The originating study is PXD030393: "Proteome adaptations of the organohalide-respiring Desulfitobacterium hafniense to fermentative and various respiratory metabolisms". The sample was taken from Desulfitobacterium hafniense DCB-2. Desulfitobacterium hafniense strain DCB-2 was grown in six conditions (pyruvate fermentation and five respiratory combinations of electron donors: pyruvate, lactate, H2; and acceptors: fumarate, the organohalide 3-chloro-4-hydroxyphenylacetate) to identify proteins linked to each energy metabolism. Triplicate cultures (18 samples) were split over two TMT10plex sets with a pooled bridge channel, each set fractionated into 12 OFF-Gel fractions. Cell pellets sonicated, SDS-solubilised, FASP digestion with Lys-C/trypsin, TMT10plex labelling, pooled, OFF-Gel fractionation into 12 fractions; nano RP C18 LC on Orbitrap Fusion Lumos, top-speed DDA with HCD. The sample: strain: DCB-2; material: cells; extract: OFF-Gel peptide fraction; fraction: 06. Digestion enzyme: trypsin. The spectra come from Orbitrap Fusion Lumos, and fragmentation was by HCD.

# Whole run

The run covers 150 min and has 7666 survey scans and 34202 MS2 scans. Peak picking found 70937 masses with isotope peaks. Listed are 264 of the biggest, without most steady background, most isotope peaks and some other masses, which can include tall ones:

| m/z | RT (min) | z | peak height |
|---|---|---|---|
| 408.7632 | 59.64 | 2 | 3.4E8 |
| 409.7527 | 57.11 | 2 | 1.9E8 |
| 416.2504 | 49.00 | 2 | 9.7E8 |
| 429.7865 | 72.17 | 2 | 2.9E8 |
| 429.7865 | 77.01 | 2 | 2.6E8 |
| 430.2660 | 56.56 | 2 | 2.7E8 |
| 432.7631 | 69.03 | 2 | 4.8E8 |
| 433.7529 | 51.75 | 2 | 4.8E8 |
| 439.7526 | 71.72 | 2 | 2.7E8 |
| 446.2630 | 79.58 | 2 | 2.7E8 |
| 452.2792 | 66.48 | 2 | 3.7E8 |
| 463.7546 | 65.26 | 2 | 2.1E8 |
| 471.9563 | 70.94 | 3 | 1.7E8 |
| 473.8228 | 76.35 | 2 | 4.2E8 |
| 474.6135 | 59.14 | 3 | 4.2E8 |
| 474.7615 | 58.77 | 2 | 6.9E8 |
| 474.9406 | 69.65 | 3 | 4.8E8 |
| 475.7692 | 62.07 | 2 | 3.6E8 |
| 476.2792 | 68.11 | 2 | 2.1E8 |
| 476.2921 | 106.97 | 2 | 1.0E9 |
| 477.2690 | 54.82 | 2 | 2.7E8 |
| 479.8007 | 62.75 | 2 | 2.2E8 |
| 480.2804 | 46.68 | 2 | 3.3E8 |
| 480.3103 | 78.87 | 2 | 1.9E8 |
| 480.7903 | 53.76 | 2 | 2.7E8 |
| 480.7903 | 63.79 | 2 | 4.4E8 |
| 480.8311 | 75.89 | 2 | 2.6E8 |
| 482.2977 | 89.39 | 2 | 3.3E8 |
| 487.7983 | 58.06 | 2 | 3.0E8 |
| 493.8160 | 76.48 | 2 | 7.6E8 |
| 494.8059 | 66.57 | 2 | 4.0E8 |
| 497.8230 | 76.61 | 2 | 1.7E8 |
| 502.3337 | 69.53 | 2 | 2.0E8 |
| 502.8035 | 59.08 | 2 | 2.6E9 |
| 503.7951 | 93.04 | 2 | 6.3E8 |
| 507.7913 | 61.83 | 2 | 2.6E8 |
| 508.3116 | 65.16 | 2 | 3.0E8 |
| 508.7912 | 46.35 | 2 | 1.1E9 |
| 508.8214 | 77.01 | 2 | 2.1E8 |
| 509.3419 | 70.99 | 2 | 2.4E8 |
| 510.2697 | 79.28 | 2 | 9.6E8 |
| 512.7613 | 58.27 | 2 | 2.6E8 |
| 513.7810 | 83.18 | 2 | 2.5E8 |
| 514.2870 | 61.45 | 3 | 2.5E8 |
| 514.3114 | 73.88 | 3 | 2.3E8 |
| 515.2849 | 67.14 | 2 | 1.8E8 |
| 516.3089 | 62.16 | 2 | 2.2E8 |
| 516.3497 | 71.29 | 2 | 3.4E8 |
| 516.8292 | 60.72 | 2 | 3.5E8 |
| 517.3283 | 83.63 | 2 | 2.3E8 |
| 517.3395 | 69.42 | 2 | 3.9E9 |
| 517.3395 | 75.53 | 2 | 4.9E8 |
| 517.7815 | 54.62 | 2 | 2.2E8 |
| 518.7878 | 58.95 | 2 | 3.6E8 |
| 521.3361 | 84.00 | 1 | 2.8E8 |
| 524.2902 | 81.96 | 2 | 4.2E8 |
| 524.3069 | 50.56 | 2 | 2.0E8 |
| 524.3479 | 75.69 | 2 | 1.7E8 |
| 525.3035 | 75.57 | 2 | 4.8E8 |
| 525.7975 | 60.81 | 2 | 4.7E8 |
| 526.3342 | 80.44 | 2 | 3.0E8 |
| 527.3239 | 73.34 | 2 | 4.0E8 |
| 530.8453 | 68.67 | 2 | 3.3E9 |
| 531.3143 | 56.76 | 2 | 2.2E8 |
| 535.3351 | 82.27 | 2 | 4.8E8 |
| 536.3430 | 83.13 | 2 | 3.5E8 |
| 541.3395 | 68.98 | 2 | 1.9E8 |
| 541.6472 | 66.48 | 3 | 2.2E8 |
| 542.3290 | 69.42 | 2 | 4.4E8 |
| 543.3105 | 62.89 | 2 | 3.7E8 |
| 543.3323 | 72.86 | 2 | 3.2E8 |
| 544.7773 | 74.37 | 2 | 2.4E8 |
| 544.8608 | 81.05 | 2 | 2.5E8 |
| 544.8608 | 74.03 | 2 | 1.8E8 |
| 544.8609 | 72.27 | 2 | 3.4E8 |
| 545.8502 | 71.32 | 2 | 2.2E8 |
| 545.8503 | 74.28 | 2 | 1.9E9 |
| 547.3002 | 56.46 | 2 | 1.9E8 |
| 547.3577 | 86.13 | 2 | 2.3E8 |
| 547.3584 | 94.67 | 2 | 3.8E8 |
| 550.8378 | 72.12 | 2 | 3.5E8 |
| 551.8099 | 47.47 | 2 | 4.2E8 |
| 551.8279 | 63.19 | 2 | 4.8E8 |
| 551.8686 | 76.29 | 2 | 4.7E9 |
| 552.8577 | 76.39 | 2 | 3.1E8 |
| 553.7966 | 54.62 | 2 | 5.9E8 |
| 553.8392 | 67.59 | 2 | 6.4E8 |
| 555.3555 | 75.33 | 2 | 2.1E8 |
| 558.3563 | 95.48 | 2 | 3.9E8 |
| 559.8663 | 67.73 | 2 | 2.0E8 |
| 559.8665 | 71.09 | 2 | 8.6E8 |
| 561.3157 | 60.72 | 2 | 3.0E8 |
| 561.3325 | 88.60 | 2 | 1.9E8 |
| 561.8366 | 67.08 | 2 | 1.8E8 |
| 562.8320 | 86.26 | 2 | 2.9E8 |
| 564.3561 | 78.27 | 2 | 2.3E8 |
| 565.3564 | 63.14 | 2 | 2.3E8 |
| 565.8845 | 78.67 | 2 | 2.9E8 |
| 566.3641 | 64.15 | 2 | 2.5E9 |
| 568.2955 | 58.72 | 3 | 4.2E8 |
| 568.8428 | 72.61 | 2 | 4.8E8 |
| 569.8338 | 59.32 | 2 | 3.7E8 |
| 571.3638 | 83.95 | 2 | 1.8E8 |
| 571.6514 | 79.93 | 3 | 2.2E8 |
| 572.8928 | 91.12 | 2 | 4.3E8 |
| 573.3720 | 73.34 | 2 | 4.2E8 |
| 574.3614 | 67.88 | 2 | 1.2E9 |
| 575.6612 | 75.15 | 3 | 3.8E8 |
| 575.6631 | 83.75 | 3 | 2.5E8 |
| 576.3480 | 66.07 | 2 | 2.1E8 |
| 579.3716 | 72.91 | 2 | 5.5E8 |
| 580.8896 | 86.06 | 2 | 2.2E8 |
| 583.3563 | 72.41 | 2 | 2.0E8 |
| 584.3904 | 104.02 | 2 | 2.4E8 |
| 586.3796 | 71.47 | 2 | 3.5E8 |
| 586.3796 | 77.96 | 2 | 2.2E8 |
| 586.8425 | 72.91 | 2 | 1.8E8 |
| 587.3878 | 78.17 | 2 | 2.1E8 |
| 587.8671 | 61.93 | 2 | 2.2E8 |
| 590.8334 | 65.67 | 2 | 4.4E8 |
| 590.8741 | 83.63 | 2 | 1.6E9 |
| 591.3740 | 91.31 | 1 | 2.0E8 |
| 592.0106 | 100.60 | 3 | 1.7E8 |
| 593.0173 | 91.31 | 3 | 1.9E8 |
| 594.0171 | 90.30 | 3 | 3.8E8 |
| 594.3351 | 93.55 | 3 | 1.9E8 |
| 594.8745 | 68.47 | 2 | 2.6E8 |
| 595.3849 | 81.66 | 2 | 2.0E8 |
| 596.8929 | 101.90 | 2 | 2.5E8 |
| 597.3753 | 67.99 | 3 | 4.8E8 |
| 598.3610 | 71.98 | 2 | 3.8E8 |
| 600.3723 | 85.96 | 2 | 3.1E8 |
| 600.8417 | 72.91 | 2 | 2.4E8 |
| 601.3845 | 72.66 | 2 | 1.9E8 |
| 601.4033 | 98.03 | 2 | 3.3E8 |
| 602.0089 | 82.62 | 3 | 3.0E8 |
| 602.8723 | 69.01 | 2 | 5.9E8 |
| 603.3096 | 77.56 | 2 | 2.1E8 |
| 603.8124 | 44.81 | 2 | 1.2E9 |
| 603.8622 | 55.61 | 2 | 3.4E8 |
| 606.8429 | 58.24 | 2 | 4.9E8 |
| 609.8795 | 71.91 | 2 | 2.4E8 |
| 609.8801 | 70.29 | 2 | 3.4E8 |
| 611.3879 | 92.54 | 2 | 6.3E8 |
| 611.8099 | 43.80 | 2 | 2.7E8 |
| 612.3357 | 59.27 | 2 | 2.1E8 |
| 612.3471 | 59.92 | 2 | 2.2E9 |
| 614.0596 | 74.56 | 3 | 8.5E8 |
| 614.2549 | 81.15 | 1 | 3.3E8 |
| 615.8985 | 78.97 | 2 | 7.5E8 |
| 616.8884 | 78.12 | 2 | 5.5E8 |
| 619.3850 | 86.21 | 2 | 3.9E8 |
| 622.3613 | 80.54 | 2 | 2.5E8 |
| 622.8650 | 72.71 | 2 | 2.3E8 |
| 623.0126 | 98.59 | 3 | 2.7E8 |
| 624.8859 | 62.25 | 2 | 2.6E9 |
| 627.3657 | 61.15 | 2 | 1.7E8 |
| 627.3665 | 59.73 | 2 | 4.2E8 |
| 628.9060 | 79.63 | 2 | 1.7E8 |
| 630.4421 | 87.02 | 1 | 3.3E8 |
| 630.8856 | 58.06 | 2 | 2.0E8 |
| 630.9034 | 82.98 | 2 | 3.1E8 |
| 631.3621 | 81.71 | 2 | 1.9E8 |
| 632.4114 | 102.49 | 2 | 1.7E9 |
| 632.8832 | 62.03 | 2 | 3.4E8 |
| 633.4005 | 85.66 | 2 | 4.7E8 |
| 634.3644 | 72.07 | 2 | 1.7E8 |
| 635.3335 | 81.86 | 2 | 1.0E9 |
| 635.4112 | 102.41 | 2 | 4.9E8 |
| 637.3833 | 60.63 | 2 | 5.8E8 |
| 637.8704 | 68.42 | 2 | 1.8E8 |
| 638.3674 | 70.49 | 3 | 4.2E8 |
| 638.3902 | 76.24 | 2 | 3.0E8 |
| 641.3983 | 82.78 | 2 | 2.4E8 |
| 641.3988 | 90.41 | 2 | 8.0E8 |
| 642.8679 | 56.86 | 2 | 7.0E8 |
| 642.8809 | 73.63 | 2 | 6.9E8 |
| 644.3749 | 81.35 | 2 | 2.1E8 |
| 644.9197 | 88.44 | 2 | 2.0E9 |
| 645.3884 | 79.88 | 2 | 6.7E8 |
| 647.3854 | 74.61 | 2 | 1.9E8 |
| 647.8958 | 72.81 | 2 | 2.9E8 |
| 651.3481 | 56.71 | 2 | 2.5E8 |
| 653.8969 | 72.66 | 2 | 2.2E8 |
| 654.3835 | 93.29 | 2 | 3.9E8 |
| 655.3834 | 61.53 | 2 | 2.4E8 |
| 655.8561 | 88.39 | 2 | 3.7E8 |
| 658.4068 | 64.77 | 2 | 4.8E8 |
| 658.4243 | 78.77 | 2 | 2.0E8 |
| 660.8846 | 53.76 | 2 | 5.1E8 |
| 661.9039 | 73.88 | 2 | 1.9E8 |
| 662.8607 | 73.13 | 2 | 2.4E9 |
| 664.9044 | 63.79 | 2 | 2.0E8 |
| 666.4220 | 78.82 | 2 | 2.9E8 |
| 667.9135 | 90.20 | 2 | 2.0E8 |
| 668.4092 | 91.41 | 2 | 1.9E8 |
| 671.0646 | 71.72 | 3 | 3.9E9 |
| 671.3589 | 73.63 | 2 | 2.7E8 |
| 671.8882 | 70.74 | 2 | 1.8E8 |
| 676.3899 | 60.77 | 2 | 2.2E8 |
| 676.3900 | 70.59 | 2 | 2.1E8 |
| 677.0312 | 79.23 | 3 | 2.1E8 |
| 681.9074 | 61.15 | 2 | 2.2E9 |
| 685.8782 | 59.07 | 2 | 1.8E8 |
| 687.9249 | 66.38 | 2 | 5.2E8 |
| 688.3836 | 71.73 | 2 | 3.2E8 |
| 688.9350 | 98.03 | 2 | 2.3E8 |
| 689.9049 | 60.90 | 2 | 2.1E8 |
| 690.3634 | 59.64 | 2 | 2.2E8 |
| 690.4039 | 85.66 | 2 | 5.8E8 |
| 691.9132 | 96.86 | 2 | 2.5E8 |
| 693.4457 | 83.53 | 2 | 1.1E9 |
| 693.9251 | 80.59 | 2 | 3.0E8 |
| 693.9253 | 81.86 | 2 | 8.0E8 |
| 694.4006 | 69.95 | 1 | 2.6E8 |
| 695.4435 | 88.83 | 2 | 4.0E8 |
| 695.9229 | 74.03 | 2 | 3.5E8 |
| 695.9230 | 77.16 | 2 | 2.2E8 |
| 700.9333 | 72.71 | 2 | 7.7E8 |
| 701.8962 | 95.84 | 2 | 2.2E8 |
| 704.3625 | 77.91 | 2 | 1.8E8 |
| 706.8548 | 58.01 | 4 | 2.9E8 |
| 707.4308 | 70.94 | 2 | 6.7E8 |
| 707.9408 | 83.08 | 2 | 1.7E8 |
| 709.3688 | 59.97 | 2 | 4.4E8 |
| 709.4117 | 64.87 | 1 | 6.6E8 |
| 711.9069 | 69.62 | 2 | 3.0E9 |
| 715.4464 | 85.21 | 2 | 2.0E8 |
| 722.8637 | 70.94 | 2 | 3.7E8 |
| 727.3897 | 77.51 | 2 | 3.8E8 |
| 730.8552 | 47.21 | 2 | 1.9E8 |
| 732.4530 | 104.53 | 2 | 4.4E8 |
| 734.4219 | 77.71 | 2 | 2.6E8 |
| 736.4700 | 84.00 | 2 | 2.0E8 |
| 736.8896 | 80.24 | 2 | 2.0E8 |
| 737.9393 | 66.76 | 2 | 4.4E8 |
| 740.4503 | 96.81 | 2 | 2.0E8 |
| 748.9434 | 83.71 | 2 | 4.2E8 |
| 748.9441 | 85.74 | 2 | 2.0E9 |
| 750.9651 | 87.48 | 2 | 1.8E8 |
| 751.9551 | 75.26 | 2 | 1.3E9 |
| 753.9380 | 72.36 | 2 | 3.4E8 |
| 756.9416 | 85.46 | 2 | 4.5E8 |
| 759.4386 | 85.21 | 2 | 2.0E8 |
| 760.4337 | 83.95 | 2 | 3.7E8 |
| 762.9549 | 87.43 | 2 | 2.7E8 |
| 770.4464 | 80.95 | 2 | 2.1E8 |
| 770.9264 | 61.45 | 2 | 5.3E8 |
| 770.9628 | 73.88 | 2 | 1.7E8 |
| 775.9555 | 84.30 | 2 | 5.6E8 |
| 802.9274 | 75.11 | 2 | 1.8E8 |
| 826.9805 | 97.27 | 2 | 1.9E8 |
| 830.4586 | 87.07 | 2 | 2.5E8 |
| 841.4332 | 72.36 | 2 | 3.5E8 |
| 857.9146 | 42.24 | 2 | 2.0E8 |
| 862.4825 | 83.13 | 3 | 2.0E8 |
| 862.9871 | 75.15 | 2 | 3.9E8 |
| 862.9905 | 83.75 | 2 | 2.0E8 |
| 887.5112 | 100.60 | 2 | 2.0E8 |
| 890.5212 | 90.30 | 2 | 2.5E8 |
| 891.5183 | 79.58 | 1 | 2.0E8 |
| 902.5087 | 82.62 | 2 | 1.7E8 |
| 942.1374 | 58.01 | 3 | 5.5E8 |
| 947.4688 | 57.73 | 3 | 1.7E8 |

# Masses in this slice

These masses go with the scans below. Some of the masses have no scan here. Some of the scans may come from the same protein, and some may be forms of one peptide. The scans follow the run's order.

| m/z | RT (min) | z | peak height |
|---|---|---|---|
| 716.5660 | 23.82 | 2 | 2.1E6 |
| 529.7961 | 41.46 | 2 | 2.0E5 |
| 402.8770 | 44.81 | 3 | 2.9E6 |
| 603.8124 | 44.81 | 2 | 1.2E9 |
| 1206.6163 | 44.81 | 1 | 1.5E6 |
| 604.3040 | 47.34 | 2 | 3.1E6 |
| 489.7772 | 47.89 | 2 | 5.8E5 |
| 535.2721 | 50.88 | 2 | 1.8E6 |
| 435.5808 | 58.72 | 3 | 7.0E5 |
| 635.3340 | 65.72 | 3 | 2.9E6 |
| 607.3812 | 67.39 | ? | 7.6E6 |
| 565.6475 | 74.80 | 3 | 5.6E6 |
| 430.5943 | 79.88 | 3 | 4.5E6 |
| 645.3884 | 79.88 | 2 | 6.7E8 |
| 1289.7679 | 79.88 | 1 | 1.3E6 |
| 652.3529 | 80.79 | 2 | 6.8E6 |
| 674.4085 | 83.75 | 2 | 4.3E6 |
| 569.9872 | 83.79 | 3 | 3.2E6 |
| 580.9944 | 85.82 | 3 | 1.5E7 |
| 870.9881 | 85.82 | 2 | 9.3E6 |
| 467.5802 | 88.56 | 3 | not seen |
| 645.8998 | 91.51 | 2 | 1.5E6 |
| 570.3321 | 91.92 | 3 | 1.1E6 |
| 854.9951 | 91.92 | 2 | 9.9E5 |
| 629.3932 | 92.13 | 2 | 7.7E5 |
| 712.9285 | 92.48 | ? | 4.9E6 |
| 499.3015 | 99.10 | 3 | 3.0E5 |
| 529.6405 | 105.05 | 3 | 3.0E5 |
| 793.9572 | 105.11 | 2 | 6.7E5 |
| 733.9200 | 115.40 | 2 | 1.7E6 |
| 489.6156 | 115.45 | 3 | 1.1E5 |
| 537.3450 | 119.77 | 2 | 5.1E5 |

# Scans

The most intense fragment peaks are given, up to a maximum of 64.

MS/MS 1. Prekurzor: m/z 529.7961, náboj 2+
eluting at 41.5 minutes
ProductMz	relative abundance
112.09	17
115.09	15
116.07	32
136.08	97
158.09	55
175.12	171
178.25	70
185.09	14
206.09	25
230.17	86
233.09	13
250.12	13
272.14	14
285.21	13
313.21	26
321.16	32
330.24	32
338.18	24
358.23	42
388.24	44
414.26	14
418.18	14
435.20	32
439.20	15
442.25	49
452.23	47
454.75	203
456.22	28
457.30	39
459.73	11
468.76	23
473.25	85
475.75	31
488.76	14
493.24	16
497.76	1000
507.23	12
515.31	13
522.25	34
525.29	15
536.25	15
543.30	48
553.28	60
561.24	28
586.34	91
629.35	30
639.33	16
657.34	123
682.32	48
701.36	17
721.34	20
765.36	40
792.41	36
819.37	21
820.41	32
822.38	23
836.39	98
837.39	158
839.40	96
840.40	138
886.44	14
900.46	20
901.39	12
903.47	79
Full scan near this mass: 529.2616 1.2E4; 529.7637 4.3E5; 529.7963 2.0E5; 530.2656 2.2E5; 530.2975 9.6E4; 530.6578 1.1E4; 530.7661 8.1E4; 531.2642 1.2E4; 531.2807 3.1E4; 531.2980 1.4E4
Likeliest peptide: (+229.16)-QVEPSNR
Posterior probability: 85%
Competing matches: nothing close
Protein: Citryl-CoA lyase (Dhaf_3086, B8G048)
Explained peaks:
R-17 immonium: 112.09
y(1)-17: 158.09
y(1): 175.12
whole tag: 230.17
y(2)-17: 272.14
a(1): 330.24
b(1): 358.23
y(4)-17: 456.22
b(2): 457.30
y(4): 473.25
b(3): 586.34
y(6): 701.36

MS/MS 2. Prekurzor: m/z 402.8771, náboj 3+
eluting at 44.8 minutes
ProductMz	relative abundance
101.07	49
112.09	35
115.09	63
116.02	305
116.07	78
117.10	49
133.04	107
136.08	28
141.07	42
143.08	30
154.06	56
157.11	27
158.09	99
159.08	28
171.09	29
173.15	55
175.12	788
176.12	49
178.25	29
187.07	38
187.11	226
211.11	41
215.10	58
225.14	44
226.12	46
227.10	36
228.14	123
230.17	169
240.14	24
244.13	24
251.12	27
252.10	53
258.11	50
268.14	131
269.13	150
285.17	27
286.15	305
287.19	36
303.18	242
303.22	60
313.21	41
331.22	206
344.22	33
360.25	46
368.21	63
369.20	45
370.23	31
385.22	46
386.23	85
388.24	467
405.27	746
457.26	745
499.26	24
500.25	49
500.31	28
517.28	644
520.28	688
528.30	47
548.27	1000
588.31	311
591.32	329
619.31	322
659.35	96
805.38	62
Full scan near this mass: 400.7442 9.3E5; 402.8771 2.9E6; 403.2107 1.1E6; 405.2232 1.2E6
Likeliest peptide: (+229.16)-TGC(+57.02)AADVQR
Posterior probability: 99%
Competing matches: nothing close
Protein: Citryl-CoA lyase (Dhaf_3086, B8G048)
Explained peaks:
Q immonium: 101.07
R-17 immonium: 112.09
int AA-28: 115.09
C(cam) immonium: 133.04
int AA: 143.08
y(1)-18: 157.11
y(1)-17: 158.09
int AD-28: 159.08
y(1): 175.12
int AD: 187.07
int DV-28: 187.11
int DV: 215.10
int VQ: 228.14
whole tag: 230.17
int AAD: 258.11
y(2)-18: 285.17
y(2)-17: 286.15
y(2): 303.18
a(1): 303.22
b(1): 331.22
a(2): 360.25
b(2)-18: 370.23
y(3)-17: 385.22
b(2): 388.24
y(4)-18: 499.26
y(4)-17: 500.25
y(4): 517.28
a(3): 520.28
b(3): 548.27
y(5): 588.31
a(4): 591.32
b(4): 619.31
y(6): 659.35
b(6): 805.38

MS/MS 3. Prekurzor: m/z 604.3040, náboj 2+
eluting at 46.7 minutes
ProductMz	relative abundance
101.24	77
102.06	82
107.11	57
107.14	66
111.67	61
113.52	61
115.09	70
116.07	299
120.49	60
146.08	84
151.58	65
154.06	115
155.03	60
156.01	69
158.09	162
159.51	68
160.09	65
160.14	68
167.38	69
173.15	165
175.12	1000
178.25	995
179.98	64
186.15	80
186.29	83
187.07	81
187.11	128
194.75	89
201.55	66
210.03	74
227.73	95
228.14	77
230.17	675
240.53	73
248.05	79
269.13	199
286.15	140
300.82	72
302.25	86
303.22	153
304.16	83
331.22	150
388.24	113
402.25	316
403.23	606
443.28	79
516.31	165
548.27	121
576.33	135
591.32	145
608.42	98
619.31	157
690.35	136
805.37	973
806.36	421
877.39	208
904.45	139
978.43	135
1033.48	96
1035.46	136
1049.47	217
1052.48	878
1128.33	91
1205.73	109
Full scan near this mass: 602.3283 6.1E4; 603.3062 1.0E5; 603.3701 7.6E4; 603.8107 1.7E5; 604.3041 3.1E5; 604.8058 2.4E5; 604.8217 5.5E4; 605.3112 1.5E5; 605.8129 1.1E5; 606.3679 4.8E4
Compared with scan 2, the neutral mass is about 0.98 Da heavier. Shared peaks include scan 2's b(1), b(2), b(3), b(4), b(6) and y(1). Moved by the same mass: scan 2's y(2) to 304.16.
Likeliest peptide: (+229.16)-TGC(+57.02)AADVQ(+0.98)R
Posterior probability: 99%
Competing matches: nothing close
Protein: Citryl-CoA lyase (Dhaf_3086, B8G048)
Explained peaks:
y(1)-17: 158.09
y(1): 175.12
whole tag: 230.17
y(2)-18: 286.15
a(1): 303.22
y(2): 304.16
b(1): 331.22
b(2): 388.24
y(3): 403.23
b(3): 548.27
a(4): 591.32
b(4): 619.31
b(5): 690.35
b(6): 805.37
y(8): 877.39
b(7): 904.45
b(8): 1033.48

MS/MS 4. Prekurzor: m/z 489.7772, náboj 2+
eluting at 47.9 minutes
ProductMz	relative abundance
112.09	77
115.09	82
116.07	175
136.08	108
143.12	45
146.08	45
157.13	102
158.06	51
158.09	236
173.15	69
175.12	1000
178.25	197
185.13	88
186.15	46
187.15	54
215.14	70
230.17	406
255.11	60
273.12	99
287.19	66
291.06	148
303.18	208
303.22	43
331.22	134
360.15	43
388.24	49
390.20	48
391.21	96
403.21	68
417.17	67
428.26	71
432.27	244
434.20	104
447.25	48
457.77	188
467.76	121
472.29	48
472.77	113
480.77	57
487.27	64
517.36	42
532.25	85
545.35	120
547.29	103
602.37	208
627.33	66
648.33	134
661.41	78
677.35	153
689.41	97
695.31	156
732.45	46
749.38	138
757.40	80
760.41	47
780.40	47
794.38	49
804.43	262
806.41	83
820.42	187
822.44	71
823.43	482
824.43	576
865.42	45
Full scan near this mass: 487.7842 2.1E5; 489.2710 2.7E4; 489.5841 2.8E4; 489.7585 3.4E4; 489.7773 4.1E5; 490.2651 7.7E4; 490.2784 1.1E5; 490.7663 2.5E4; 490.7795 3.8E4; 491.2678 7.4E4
Likeliest peptide: (+229.16)-TTLGSDR
Posterior probability: 99%
Competing matches: nothing close
Protein: TRAP dicarboxylate transporter, DctP subunit (Dhaf_0368, B8G1R2)
Explained peaks:
R-17 immonium: 112.09
y(1)-17: 158.09
y(1): 175.12
whole tag: 230.17
y(2)-17: 273.12
a(1): 303.22
b(1): 331.22
y(3)-17: 360.15
y(4)-17: 417.17
b(2): 432.27
y(4): 434.20
parent-18(2+): 480.77
a(3): 517.36
b(3): 545.35
y(5): 547.29
b(4): 602.37
y(6): 648.33
a(5): 661.41
b(5): 689.41
b(6): 804.43

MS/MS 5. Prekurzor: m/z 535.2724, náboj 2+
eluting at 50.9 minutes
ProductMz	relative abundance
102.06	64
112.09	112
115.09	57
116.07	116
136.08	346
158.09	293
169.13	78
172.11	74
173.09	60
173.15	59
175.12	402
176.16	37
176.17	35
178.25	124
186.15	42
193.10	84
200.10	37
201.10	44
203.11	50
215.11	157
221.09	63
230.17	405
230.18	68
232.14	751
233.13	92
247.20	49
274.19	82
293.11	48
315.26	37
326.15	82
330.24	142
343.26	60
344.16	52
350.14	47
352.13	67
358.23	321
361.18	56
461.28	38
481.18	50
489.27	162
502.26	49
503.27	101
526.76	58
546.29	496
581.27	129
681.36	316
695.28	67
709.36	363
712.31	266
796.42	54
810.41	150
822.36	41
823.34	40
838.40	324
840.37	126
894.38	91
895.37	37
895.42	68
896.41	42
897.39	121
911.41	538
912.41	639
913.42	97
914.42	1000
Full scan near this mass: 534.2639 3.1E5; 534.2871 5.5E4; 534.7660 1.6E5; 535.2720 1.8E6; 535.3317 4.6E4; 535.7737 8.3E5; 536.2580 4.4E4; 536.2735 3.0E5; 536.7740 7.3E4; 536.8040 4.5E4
Likeliest peptide: (+229.16)-QMGYEGR
Posterior probability: 99%
Competing matches: nothing close
Protein: Citryl-CoA lyase (Dhaf_3086, B8G048)
Explained peaks:
E immonium: 102.06
R-17 immonium: 112.09
Y immonium: 136.08
y(1)-17: 158.09
y(1): 175.12
int GY-28: 193.10
y(2)-17: 215.11
int GY: 221.09
whole tag: 230.17
y(2): 232.14
int YE: 293.11
a(1): 330.24
y(3)-17: 344.16
int GYE: 350.14
int MGY: 352.13
b(1): 358.23
y(3): 361.18
a(2): 461.28
int MGYE: 481.18
b(2): 489.27
parent-17(2+): 526.76
b(3): 546.29
y(5): 581.27
a(4): 681.36
y(6)-17: 695.28
b(4): 709.36
y(6): 712.31
a(5): 810.41
b(5): 838.40
b(6): 895.42

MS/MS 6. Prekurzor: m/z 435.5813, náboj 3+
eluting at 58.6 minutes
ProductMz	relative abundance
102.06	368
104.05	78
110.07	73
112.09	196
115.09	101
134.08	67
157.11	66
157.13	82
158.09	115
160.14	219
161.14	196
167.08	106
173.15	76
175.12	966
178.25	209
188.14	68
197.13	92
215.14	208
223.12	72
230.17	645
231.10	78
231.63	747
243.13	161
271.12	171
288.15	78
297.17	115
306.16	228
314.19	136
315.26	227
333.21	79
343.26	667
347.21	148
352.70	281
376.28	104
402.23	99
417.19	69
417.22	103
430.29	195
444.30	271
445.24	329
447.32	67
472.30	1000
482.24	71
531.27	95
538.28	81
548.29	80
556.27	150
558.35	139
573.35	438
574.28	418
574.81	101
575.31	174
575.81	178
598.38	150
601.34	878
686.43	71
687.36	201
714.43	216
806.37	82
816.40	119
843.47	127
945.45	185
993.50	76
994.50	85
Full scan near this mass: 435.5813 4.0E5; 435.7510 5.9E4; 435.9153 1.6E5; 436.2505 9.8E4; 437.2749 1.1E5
Likeliest peptide: (+229.16)-LEELEMRR
Posterior probability: 99%
Competing matches: nothing close
Protein: Citryl-CoA lyase (Dhaf_3086, B8G048)
Explained peaks:
E immonium: 102.06
M immonium: 104.05
R-17 immonium: 112.09
y(1)-18: 157.11
y(1)-17: 158.09
y(1): 175.12
int EL-28: 215.14
y(3)-17(2+): 223.12
whole tag: 230.17
y(3)(2+): 231.63
int EL: 243.13
int MR: 288.15
y(2)-17: 314.19
a(1): 315.26
b(1): 343.26
y(5)(2+): 352.70
int EMR: 417.19
y(6)(2+): 417.22
a(2): 444.30
y(3)-17: 445.24
b(2): 472.30
a(3): 573.35
y(4)-17: 574.28
b(3): 601.34
a(4): 686.43
y(5)-17: 687.36
b(4): 714.43
y(6)-17: 816.40
b(5): 843.47
y(7)-17: 945.45

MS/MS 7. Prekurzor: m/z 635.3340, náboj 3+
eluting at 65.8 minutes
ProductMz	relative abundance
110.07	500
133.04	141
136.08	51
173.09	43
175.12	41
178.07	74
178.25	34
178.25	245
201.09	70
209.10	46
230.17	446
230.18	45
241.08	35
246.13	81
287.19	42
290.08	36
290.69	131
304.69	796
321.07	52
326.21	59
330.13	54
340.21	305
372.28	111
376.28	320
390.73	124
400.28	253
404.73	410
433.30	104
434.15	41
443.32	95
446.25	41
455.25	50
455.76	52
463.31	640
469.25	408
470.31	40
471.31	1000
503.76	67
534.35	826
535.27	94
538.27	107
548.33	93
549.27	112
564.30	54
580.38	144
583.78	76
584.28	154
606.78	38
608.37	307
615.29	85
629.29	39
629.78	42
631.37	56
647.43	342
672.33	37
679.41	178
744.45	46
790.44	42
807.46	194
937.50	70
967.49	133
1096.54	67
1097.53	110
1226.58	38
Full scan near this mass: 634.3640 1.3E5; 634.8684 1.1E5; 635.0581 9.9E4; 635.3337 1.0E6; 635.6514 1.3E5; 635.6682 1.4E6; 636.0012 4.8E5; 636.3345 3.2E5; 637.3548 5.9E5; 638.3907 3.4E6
Likeliest peptide: (+229.16)-GIAHAEEC(+57.02)C(+57.02)LASK(+229.16)
Posterior probability: 99%
Competing matches: nothing close
Protein: Citryl-CoA lyase (Dhaf_3086, B8G048)
Explained peaks:
H immonium: 110.07
C(cam) immonium: 133.04
int AE-28: 173.09
int AE: 201.09
int AH: 209.10
whole tag: 230.17
b(1): 287.19
int EC(+57.02): 290.08
b(4)(2+): 304.69
int C(+57.02)C(+57.02): 321.07
int AEE: 330.13
b(5)(2+): 340.21
a(2): 372.28
y(1): 376.28
b(2): 400.28
b(6)(2+): 404.73
int C(+57.02)C(+57.02)L: 434.15
a(3): 443.32
y(2): 463.31
b(7)(2+): 469.25
b(3): 471.31
y(3): 534.35
b(8)(2+): 549.27
a(4): 580.38
b(4): 608.37
b(9)(2+): 629.29
b(9)(2+) iso1: 629.78
y(4): 647.43
b(5): 679.41
b(6)-18: 790.44
y(5): 807.46
b(7): 937.50
y(6): 967.49
y(7): 1096.54
b(8): 1097.53

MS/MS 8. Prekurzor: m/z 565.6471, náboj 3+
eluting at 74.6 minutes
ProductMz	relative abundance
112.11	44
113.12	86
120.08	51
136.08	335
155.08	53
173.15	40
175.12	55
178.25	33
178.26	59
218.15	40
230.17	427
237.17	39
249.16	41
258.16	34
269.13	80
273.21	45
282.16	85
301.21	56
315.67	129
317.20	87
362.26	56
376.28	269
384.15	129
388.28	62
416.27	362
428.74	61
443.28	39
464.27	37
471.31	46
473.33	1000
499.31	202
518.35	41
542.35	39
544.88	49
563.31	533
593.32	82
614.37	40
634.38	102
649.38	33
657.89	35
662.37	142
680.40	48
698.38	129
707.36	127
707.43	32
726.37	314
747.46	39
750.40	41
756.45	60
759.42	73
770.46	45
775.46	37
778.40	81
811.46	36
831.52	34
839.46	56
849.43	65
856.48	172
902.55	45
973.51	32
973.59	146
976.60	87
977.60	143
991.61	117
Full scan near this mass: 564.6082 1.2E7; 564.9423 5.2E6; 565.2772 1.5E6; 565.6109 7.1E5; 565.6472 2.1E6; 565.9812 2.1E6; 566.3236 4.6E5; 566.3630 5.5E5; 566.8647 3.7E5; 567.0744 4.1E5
Likeliest peptide: (+229.16)-SVM(+15.99)YIPGNN(+0.98)PK(+229.16)
Posterior probability: 65%
Competing matches: (+229.16)-SVM(+15.99)YIPGN(+0.98)NPK(+229.16) (prob. 35%)
The site of the modification is ambiguous.
Protein: Citryl-CoA lyase (Dhaf_3086, B8G048)
Explained peaks (first sequence):
Y immonium: 136.08
int PG: 155.08
whole tag: 230.17
y(2)(2+): 237.17
int PGN: 269.13
b(1): 317.20
y(1): 376.28
int PGNN(+0.98): 384.15
a(2): 388.28
b(2): 416.27
y(6)(2+): 428.74
y(2): 473.33
b(3)-64: 499.31
b(3): 563.31
b(4)-64: 662.37
a(4): 698.38
b(4): 726.37
y(5): 759.42
b(5)-64: 775.46
a(5): 811.46
b(5): 839.46
y(6): 856.48

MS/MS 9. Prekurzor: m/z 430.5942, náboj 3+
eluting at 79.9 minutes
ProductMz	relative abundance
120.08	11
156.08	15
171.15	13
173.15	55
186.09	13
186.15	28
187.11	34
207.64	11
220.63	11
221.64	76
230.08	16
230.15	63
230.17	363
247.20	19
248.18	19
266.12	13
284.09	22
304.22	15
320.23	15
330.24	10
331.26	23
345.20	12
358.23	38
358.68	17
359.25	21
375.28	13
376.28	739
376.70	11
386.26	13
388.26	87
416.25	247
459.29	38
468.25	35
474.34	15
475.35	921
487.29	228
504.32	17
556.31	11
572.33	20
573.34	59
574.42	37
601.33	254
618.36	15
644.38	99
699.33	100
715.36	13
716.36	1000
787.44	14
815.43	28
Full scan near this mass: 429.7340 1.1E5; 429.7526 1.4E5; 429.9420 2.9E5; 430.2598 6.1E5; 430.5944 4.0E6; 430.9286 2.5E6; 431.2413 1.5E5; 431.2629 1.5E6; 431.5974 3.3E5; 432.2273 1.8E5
Likeliest peptide: (+229.16)-WANDVVK(+229.16)
Posterior probability: 99%
Competing matches: nothing close
Protein: Citryl-CoA lyase (Dhaf_3086, B8G048)
Explained peaks:
int AN: 186.09
int ND: 230.08
whole tag: 230.17
y(1)-17: 359.25
y(1): 376.28
a(1): 388.26
b(1): 416.25
a(2): 459.29
y(2): 475.35
b(2): 487.29
a(3): 573.34
y(3): 574.42
b(3): 601.33
b(4)-17: 699.33
b(4): 716.36
a(5): 787.44
b(5): 815.43

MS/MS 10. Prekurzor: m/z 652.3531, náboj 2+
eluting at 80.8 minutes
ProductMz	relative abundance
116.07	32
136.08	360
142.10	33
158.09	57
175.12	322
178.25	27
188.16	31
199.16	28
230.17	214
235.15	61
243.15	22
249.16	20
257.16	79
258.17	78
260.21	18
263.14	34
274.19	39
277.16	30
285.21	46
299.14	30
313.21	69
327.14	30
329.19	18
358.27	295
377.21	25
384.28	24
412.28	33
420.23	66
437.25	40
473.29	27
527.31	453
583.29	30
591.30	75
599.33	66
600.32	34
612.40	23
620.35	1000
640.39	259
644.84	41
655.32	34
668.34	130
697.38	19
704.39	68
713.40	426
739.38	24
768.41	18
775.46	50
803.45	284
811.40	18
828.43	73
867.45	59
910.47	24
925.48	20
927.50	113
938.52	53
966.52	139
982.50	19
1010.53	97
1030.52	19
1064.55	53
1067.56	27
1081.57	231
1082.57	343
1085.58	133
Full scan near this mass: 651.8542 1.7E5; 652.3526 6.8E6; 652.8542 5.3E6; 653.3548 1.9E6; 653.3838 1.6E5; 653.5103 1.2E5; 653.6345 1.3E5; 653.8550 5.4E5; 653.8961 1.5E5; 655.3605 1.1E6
Likeliest peptide: (+229.16)-M(+15.99)VDIYYVR
Posterior probability: 99%
Competing matches: nothing close
Protein: UTP--glucose-1-phosphate uridylyltransferase (Dhaf_4514, B8FWL7)
Explained peaks:
Y immonium: 136.08
y(1)-17: 158.09
y(1): 175.12
whole tag: 230.17
y(2)-17: 257.16
y(2): 274.19
b(1): 377.21
b(2)-64: 412.28
y(3)-17: 420.23
y(3): 437.25
b(3)-64: 527.31
y(4)-17: 583.29
b(3): 591.30
y(4): 600.32
parent-64(2+): 620.35
b(4)-64: 640.39
b(4): 704.39
y(5): 713.40
b(5)-64: 803.45
y(6)-17: 811.40
y(6): 828.43
b(5): 867.45
y(7)-17: 910.47
y(7): 927.50
b(6)-64: 966.52
b(6): 1030.52

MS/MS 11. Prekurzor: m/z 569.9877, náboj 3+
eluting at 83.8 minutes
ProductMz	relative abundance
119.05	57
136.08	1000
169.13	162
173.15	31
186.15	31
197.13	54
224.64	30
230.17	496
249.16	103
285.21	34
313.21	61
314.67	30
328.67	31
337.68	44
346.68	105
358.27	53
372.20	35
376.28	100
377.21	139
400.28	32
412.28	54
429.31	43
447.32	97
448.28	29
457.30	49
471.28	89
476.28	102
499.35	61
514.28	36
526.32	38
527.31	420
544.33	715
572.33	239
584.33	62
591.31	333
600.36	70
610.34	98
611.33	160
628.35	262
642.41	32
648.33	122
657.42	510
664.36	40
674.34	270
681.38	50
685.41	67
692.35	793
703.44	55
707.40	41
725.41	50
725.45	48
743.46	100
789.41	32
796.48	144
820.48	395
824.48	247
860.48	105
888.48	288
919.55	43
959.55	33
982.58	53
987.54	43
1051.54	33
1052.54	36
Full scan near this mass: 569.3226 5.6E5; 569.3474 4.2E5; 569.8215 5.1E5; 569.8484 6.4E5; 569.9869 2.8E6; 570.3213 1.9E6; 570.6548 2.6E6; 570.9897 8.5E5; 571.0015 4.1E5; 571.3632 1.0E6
Likeliest peptide: (+229.16)-M(+15.99)VDTPVYLN(-17.03)AK(+229.16)
Posterior probability: 75%
Competing matches: nothing close
Protein: Citryl-CoA lyase (Dhaf_3086, B8G048), if the peptide is right
Explained peaks:
Y immonium: 136.08
int PV-28: 169.13
int PV: 197.13
whole tag: 230.17
y(1)-18: 358.27
y(1): 376.28
b(1): 377.21
b(2)-64: 412.28
y(2)-18: 429.31
y(2): 447.32
a(2): 448.28
b(2): 476.28
y(3)-18: 526.32
y(3)-17: 527.31
y(3): 544.33
b(3): 591.31
b(4)-64: 628.35
y(4): 657.42
a(4): 664.36
b(4)-18: 674.34
b(4): 692.35
b(5)-64: 725.41
b(5): 789.41
y(5): 820.48
b(6)-64: 824.48
a(6): 860.48
b(6): 888.48
y(6): 919.55
b(7)-64: 987.54
b(7): 1051.54
b(7) iso1: 1052.54

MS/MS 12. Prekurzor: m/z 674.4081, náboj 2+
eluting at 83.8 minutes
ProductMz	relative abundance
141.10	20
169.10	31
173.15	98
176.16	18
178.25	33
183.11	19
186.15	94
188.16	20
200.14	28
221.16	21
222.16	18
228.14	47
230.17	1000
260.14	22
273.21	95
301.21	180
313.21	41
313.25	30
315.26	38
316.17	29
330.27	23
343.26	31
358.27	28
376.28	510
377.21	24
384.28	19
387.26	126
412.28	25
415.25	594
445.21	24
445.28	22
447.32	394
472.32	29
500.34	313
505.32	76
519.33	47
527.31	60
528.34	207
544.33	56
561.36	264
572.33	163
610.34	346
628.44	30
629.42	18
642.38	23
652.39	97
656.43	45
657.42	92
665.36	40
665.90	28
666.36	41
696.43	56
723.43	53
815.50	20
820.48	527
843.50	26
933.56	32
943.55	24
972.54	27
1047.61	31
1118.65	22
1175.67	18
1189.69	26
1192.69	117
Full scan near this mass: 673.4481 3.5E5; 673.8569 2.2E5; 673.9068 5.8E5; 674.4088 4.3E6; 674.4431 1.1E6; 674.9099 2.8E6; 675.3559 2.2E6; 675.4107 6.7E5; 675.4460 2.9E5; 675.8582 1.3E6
Likeliest peptide: (+229.16)-ANIPAFEK(+229.16)
Posterior probability: 99%
Competing matches: nothing close
Protein: Citryl-CoA lyase (Dhaf_3086, B8G048)
Explained peaks:
int PA-28: 141.10
int PA: 169.10
int NI-28: 200.14
int NI: 228.14
whole tag: 230.17
a(1): 273.21
b(1): 301.21
int PAF: 316.17
y(1)-18: 358.27
y(1): 376.28
a(2): 387.26
b(2): 415.25
int PAFE: 445.21
a(3): 500.34
y(2): 505.32
b(3): 528.34
y(3): 652.39
parent-17(2+): 665.90
b(5): 696.43
y(4): 723.43
a(6): 815.50
y(5): 820.48
b(6): 843.50
y(6): 933.56
b(7): 972.54
y(7): 1047.61

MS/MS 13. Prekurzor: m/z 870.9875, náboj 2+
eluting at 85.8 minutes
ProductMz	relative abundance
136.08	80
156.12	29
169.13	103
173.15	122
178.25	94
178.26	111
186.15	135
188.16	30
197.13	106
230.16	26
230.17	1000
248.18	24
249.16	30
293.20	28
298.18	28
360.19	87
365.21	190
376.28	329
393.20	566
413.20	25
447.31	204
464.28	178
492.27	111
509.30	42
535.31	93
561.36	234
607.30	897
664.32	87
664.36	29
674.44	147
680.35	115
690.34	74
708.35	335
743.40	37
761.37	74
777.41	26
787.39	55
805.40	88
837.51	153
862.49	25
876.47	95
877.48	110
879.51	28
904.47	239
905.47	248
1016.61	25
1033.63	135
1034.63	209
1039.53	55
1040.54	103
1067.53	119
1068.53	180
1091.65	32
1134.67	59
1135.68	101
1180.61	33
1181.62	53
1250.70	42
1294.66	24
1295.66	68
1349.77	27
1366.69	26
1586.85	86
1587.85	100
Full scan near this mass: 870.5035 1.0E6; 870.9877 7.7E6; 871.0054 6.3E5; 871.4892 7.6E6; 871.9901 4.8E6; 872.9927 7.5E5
Likeliest peptide: (+229.16)-M(+31.99)VDTPVYLNAK(+229.16)
Posterior probability: 90%
Competing matches: nothing close
Protein: Citryl-CoA lyase (Dhaf_3086, B8G048)
Explained peaks:
Y immonium: 136.08
int PV-28: 169.13
int PV: 197.13
whole tag: 230.17
int TPV: 298.18
int PVY: 360.19
a(1): 365.21
y(1): 376.28
b(1): 393.20
int VDTP: 413.20
y(2): 447.31
a(2): 464.28
b(2): 492.27
y(3): 561.36
b(3): 607.30
y(4): 674.44
a(4): 680.35
b(4)-18: 690.34
b(4): 708.35
a(5): 777.41
b(5)-18: 787.39
b(5): 805.40
y(5): 837.51
a(6): 876.47
b(6): 904.47
b(6) iso1: 905.47
y(7)-17: 1016.61
y(7): 1033.63
a(7): 1039.53
b(7): 1067.53
y(8): 1134.67
b(8): 1180.61
b(9): 1294.66

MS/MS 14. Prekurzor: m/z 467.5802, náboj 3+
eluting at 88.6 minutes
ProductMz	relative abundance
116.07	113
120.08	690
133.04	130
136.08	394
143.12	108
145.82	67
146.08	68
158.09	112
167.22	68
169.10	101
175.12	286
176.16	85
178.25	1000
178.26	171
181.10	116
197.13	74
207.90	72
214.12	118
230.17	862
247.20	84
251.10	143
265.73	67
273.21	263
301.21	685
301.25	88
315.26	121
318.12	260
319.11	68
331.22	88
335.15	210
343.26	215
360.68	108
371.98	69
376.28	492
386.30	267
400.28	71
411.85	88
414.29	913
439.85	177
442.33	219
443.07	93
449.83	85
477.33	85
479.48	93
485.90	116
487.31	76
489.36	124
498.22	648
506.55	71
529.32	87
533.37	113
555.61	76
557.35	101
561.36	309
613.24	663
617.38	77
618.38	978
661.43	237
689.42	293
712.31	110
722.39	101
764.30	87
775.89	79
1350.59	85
Likeliest peptide: (+229.16)-AIFGAVDYC(+57.02)R
Posterior probability: 99%
Competing matches: nothing close
Protein: Citryl-CoA lyase (Dhaf_3086, B8G048)
Explained peaks:
F immonium: 120.08
C(cam) immonium: 133.04
Y immonium: 136.08
y(1)-17: 158.09
y(1): 175.12
whole tag: 230.17
a(1): 273.21
b(1): 301.21
y(2)-17: 318.12
y(2): 335.15
a(2): 386.30
b(2): 414.29
y(3): 498.22
a(3): 533.37
b(3): 561.36
y(4): 613.24
b(4): 618.38
a(5): 661.43
b(5): 689.42
y(5): 712.31

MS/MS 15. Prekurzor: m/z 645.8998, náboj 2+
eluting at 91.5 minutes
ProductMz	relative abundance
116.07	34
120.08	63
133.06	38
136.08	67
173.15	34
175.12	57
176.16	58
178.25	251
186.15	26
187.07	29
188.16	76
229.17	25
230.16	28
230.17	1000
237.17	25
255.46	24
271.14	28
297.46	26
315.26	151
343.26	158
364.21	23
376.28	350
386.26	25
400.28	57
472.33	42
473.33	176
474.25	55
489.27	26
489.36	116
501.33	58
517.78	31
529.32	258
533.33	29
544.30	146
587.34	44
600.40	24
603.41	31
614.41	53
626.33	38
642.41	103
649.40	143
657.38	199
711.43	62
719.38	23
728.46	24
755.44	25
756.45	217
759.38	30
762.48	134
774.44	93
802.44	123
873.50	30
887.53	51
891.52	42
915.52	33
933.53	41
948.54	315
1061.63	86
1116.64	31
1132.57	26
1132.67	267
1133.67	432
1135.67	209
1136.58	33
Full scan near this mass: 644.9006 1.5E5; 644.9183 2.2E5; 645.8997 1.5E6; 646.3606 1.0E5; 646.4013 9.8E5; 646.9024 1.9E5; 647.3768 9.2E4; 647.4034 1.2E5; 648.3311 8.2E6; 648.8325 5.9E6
Likeliest peptide: (+229.16)-IGELC(+57.02)LK(+229.16)
Posterior probability: 99%
Competing matches: nothing close
Protein: cysteine-S-conjugate beta-lyase (Dhaf_4223, B8FUG0)
Explained peaks:
whole tag: 230.17
a(1): 315.26
b(1): 343.26
y(1): 376.28
b(2): 400.28
y(2): 489.36
a(3): 501.33
b(3): 529.32
a(4): 614.41
b(4): 642.41
y(3): 649.40
y(4): 762.48
a(5): 774.44
b(5): 802.44
y(5)-18: 873.50
a(6): 887.53
y(5): 891.52
b(6): 915.52
y(6): 948.54

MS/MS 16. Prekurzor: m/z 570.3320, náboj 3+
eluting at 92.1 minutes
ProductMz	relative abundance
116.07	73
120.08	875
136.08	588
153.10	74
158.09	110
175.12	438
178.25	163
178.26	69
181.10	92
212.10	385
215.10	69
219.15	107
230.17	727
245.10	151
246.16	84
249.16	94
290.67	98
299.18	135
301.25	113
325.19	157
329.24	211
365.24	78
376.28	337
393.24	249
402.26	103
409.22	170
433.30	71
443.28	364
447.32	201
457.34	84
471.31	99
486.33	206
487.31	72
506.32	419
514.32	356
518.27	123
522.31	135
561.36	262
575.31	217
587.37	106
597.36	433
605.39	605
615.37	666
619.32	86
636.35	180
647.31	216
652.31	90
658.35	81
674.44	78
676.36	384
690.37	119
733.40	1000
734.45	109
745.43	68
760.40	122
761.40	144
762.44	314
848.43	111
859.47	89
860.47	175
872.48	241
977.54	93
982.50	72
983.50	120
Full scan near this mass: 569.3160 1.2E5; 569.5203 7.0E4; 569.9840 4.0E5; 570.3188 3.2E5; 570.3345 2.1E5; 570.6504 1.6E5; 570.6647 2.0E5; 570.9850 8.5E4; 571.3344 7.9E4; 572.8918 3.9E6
Relative to scan 13, the neutral mass is about 31.99 Da lighter. Shared peaks include scan 13's y(1), y(2), y(3) and y(4). Shifted by that mass: that scan's b(3) to 575.31, b(4) to 676.36, b(6) to 872.48.
Likeliest peptide: (+229.16)-MVDTPVYLNAK(+229.16)
Posterior probability: 98%
Competing matches: nothing close
Protein: Citryl-CoA lyase (Dhaf_3086, B8G048)
Explained peaks:
Y immonium: 136.08
whole tag: 230.17
y(1): 376.28
y(2): 447.32
y(3): 561.36
b(3): 575.31
b(4)-18: 658.35
y(4): 674.44
b(4): 676.36
b(6): 872.48

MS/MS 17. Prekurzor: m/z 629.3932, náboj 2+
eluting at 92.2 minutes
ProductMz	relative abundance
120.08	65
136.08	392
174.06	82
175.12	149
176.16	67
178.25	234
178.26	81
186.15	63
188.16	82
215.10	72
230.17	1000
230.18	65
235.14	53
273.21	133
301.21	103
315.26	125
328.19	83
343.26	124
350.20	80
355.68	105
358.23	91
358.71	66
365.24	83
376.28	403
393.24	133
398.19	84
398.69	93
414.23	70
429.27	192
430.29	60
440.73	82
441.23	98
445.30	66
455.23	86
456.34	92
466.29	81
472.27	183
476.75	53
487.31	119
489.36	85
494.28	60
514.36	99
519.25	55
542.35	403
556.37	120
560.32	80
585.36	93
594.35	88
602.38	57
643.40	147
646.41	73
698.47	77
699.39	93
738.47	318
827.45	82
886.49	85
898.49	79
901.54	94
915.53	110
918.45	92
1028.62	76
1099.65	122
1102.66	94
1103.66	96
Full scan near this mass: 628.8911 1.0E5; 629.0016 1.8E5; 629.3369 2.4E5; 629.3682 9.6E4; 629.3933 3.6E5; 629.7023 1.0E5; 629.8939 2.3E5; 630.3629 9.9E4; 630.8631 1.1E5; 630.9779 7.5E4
Likeliest peptide: (+229.16)-LLLENTGLR
Posterior probability: 90%
Competing matches: nothing close
Protein: Stage 0 sporulation protein A homolog (Dhaf_4674, B8FXS0)
Explained peaks:
y(1): 175.12
whole tag: 230.17
a(1): 315.26
b(1): 343.26
b(2): 456.34
y(5): 560.32
b(4): 698.47
y(8): 915.53

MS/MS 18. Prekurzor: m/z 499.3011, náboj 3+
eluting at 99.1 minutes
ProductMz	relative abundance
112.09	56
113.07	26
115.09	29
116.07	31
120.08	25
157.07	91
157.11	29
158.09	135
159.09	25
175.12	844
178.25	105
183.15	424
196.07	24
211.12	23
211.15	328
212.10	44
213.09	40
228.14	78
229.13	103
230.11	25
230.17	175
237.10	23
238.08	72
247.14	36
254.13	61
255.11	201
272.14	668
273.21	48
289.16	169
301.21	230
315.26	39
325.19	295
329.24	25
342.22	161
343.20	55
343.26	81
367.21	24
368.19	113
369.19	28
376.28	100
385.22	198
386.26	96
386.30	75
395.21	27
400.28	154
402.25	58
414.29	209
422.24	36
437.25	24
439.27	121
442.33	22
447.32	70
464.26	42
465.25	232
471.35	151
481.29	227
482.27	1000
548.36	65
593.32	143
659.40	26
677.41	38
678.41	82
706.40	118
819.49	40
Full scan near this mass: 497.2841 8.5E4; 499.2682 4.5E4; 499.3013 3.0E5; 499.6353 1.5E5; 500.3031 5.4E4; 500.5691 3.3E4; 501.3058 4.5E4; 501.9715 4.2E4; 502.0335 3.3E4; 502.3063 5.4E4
Likeliest peptide: (+229.16)-ISM(+31.99)LLETAK(+229.16)
Posterior probability: 40%
Competing matches: nothing close
Protein: Citryl-CoA lyase (Dhaf_3086, B8G048), if the peptide is right
Explained peaks:
whole tag: 230.17
a(1): 315.26
b(1): 343.26
y(1): 376.28
y(2): 447.32
y(3): 548.36
b(3): 593.32
y(4)-18: 659.40
y(4): 677.41
a(4): 678.41
b(4): 706.40
b(5): 819.49

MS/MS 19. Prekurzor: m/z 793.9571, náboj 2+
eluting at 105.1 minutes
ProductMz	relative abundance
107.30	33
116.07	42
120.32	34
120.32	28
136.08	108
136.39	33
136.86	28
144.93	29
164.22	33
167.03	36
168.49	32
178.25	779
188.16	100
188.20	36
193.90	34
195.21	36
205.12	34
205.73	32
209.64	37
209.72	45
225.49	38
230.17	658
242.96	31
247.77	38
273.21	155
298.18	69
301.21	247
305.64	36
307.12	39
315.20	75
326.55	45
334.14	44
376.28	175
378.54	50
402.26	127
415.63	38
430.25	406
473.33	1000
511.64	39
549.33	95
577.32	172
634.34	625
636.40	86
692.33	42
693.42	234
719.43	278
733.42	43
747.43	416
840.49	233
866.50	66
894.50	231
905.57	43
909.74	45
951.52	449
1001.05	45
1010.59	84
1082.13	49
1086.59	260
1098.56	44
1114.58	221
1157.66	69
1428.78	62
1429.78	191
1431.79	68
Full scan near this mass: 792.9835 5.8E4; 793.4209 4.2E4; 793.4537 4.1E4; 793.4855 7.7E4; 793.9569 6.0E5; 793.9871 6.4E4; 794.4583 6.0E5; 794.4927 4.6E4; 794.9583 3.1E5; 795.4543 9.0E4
Likeliest peptide: (+229.16)-AEFGIFGYPK(+229.16)
Posterior probability: 99%
Competing matches: nothing close
Protein: cysteine-S-conjugate beta-lyase (Dhaf_4223, B8FUG0)
Explained peaks:
Y immonium: 136.08
whole tag: 230.17
a(1): 273.21
b(1): 301.21
int EFG: 334.14
y(1): 376.28
a(2): 402.26
b(2): 430.25
y(2): 473.33
a(3): 549.33
b(3): 577.32
b(4): 634.34
y(3): 636.40
y(4): 693.42
a(5): 719.43
b(5): 747.43
y(5): 840.49
a(6): 866.50
b(6): 894.50
b(7): 951.52
y(7): 1010.59
a(8): 1086.59
b(8): 1114.58
y(8): 1157.66

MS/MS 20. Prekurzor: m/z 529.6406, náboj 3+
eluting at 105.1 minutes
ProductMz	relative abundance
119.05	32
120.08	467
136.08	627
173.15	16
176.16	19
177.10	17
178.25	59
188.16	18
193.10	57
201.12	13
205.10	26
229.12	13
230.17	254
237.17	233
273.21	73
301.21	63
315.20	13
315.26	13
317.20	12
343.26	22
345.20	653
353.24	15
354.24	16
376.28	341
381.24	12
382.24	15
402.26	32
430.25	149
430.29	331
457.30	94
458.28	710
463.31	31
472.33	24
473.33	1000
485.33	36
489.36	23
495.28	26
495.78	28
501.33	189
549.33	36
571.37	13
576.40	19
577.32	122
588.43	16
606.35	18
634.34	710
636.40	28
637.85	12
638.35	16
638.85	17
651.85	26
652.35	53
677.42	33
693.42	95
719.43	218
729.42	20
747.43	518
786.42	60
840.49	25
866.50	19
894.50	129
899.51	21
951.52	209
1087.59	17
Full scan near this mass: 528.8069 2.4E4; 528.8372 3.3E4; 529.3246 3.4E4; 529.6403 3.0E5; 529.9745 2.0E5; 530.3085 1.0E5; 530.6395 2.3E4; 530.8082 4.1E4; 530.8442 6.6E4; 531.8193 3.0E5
Same neutral mass as scan 19, at another charge and at about the same time. Recurring here: that scan's b(5), b(6), b(7), y(1), y(2), y(3), y(4) and y(5).
Likeliest peptide: (+229.16)-AEFGIFGYPK(+229.16)
Posterior probability: 99%
Competing matches: nothing close
Protein: cysteine-S-conjugate beta-lyase (Dhaf_4223, B8FUG0)
Explained peaks:
F immonium: 120.08
Y immonium: 136.08
int FG-28: 177.10
int FG: 205.10
whole tag: 230.17
y(2)(2+): 237.17
a(1): 273.21
b(1): 301.21
y(1): 376.28
a(2): 402.26
b(2): 430.25
y(2): 473.33
a(3): 549.33
b(3): 577.32
a(4): 606.35
b(4): 634.34
y(3): 636.40
y(4): 693.42
a(5): 719.43
b(5)-18: 729.42
b(5): 747.43
y(5): 840.49
a(6): 866.50
b(6): 894.50
b(7): 951.52

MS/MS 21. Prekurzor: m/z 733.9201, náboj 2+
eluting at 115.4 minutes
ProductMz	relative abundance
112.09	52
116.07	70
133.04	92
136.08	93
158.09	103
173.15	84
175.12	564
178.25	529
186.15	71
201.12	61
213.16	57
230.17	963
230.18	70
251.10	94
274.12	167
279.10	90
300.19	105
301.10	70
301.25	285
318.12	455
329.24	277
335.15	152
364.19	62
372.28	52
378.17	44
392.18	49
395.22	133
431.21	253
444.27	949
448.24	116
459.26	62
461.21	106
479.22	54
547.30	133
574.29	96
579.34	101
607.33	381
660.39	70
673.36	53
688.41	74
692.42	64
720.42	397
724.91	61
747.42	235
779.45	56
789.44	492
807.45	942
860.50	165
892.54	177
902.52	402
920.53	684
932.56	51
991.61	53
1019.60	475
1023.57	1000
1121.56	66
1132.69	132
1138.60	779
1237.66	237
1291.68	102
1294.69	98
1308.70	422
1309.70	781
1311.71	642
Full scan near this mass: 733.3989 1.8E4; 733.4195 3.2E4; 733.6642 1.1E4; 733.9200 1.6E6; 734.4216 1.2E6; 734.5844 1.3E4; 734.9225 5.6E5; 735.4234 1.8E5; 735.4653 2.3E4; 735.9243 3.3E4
Likeliest peptide: (+229.16)-VDYLSLVLC(+57.02)R
Posterior probability: 99%
Competing matches: nothing close
Protein: Precorrin-2 C20-methyltransferase (Dhaf_1297, B8G235)
Explained peaks:
R-17 immonium: 112.09
C(cam) immonium: 133.04
Y immonium: 136.08
y(1)-17: 158.09
y(1): 175.12
int LS: 201.12
int LV: 213.16
whole tag: 230.17
int DY-28: 251.10
int LC(+57.02): 274.12
int DY: 279.10
int SLV: 300.19
a(1): 301.25
y(2)-17: 318.12
b(1): 329.24
y(2): 335.15
int YLS: 364.19
int DYL: 392.18
y(3)-17: 431.21
b(2): 444.27
y(3): 448.24
int DYLS: 479.22
y(4): 547.30
a(3): 579.34
b(3): 607.33
y(5): 660.39
a(4): 692.42
b(4): 720.42
parent-18(2+): 724.91
y(6): 747.42
a(5): 779.45
b(5)-18: 789.44
b(5): 807.45
y(7): 860.50
a(6): 892.54
b(6)-18: 902.52
b(6): 920.53
a(7): 991.61
b(7): 1019.60
y(8): 1023.57
y(9)-17: 1121.56
b(8): 1132.69
y(9): 1138.60

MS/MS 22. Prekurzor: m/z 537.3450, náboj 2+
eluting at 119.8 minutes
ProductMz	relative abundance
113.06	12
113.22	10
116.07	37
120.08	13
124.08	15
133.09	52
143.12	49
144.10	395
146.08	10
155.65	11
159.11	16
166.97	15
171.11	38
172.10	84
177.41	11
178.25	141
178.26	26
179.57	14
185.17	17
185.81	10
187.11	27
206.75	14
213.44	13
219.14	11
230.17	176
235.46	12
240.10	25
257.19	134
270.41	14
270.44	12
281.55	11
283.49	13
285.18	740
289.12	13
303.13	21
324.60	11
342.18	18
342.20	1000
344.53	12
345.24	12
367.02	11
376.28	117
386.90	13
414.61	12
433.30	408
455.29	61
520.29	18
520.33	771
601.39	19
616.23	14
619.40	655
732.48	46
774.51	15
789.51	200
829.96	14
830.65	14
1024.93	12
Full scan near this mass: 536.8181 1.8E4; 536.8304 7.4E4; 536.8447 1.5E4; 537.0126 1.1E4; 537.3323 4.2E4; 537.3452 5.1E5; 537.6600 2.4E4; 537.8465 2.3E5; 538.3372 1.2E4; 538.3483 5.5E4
Likeliest peptide: unassigned

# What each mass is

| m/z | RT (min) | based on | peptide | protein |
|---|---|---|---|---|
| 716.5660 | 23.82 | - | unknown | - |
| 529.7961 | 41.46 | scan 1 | (+229.16)-QVEPSNR | Citryl-CoA lyase (B8G048) |
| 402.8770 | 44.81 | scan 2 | (+229.16)-TGC(+57.02)AADVQR | Citryl-CoA lyase (B8G048) |
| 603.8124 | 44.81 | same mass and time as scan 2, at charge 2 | (+229.16)-TGC(+57.02)AADVQR | Citryl-CoA lyase (B8G048) |
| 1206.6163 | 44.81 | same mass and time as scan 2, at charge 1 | (+229.16)-TGC(+57.02)AADVQR | Citryl-CoA lyase (B8G048) |
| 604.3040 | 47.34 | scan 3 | (+229.16)-TGC(+57.02)AADVQ(+0.98)R | Citryl-CoA lyase (B8G048) |
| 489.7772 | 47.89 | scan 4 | (+229.16)-TTLGSDR | TRAP dicarboxylate transporter, DctP subunit (B8G1R2) |
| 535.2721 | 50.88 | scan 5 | (+229.16)-QMGYEGR | Citryl-CoA lyase (B8G048) |
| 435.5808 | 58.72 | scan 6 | (+229.16)-LEELEMRR | Citryl-CoA lyase (B8G048) |
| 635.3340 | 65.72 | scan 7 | (+229.16)-GIAHAEEC(+57.02)C(+57.02)LASK(+229.16) | Citryl-CoA lyase (B8G048) |
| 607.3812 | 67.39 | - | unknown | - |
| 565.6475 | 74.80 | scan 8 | (+229.16)-SVM(+15.99)YIPGNN(+0.98)PK(+229.16) (site uncertain) | Citryl-CoA lyase (B8G048) |
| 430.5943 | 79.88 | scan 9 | (+229.16)-WANDVVK(+229.16) | Citryl-CoA lyase (B8G048) |
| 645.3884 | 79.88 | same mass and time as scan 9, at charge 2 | (+229.16)-WANDVVK(+229.16) | Citryl-CoA lyase (B8G048) |
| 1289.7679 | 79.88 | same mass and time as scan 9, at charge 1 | (+229.16)-WANDVVK(+229.16) | Citryl-CoA lyase (B8G048) |
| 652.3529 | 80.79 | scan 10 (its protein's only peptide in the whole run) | (+229.16)-M(+15.99)VDIYYVR | UTP--glucose-1-phosphate uridylyltransferase (B8FWL7) (rests on one peptide) |
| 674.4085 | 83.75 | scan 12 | (+229.16)-ANIPAFEK(+229.16) | Citryl-CoA lyase (B8G048) |
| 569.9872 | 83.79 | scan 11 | (+229.16)-M(+15.99)VDTPVYLN(-17.03)AK(+229.16) (uncertain) | Citryl-CoA lyase (B8G048), if the peptide is right |
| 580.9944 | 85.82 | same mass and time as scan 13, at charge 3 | (+229.16)-M(+31.99)VDTPVYLNAK(+229.16) | Citryl-CoA lyase (B8G048) |
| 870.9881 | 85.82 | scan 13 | (+229.16)-M(+31.99)VDTPVYLNAK(+229.16) | Citryl-CoA lyase (B8G048) |
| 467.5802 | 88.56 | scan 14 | (+229.16)-AIFGAVDYC(+57.02)R | Citryl-CoA lyase (B8G048) |
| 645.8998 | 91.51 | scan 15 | (+229.16)-IGELC(+57.02)LK(+229.16) | cysteine-S-conjugate beta-lyase (B8FUG0) |
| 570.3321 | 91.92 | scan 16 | (+229.16)-MVDTPVYLNAK(+229.16) | Citryl-CoA lyase (B8G048) |
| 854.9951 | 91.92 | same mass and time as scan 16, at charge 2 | (+229.16)-MVDTPVYLNAK(+229.16) | Citryl-CoA lyase (B8G048) |
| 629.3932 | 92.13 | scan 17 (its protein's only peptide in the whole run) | (+229.16)-LLLENTGLR | Stage 0 sporulation protein A homolog (B8FXS0) (rests on one peptide) |
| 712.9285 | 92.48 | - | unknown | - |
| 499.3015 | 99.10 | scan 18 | (+229.16)-ISM(+31.99)LLETAK(+229.16) (only a guess) | Citryl-CoA lyase (B8G048), if the peptide is right |
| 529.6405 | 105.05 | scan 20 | (+229.16)-AEFGIFGYPK(+229.16) | cysteine-S-conjugate beta-lyase (B8FUG0) |
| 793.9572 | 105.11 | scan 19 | (+229.16)-AEFGIFGYPK(+229.16) | cysteine-S-conjugate beta-lyase (B8FUG0) |
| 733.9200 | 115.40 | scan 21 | (+229.16)-VDYLSLVLC(+57.02)R | Precorrin-2 C20-methyltransferase (B8G235) |
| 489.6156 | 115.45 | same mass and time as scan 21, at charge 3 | (+229.16)-VDYLSLVLC(+57.02)R | Precorrin-2 C20-methyltransferase (B8G235) |
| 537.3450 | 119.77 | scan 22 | unknown | - |

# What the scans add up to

- Scans 1, 2, 3, 5, 6, 7, 8, 9, 12, 13, 14 and 16: 10 peptides of Citryl-CoA lyase (Dhaf_3086, B8G048). These scans cover residues 6-16, 95-103, 108-115, 133-145, 150-159, 199-206, 213-219, 226-232, 243-249 and 269-279 of its 295 residues. Scans 11 and 18 may belong here too.
- Scans 15, 19 and 20: 2 peptides of cysteine-S-conjugate beta-lyase (Dhaf_4223, B8FUG0). These scans cover residues 58-67 and 193-199 of its 397 residues.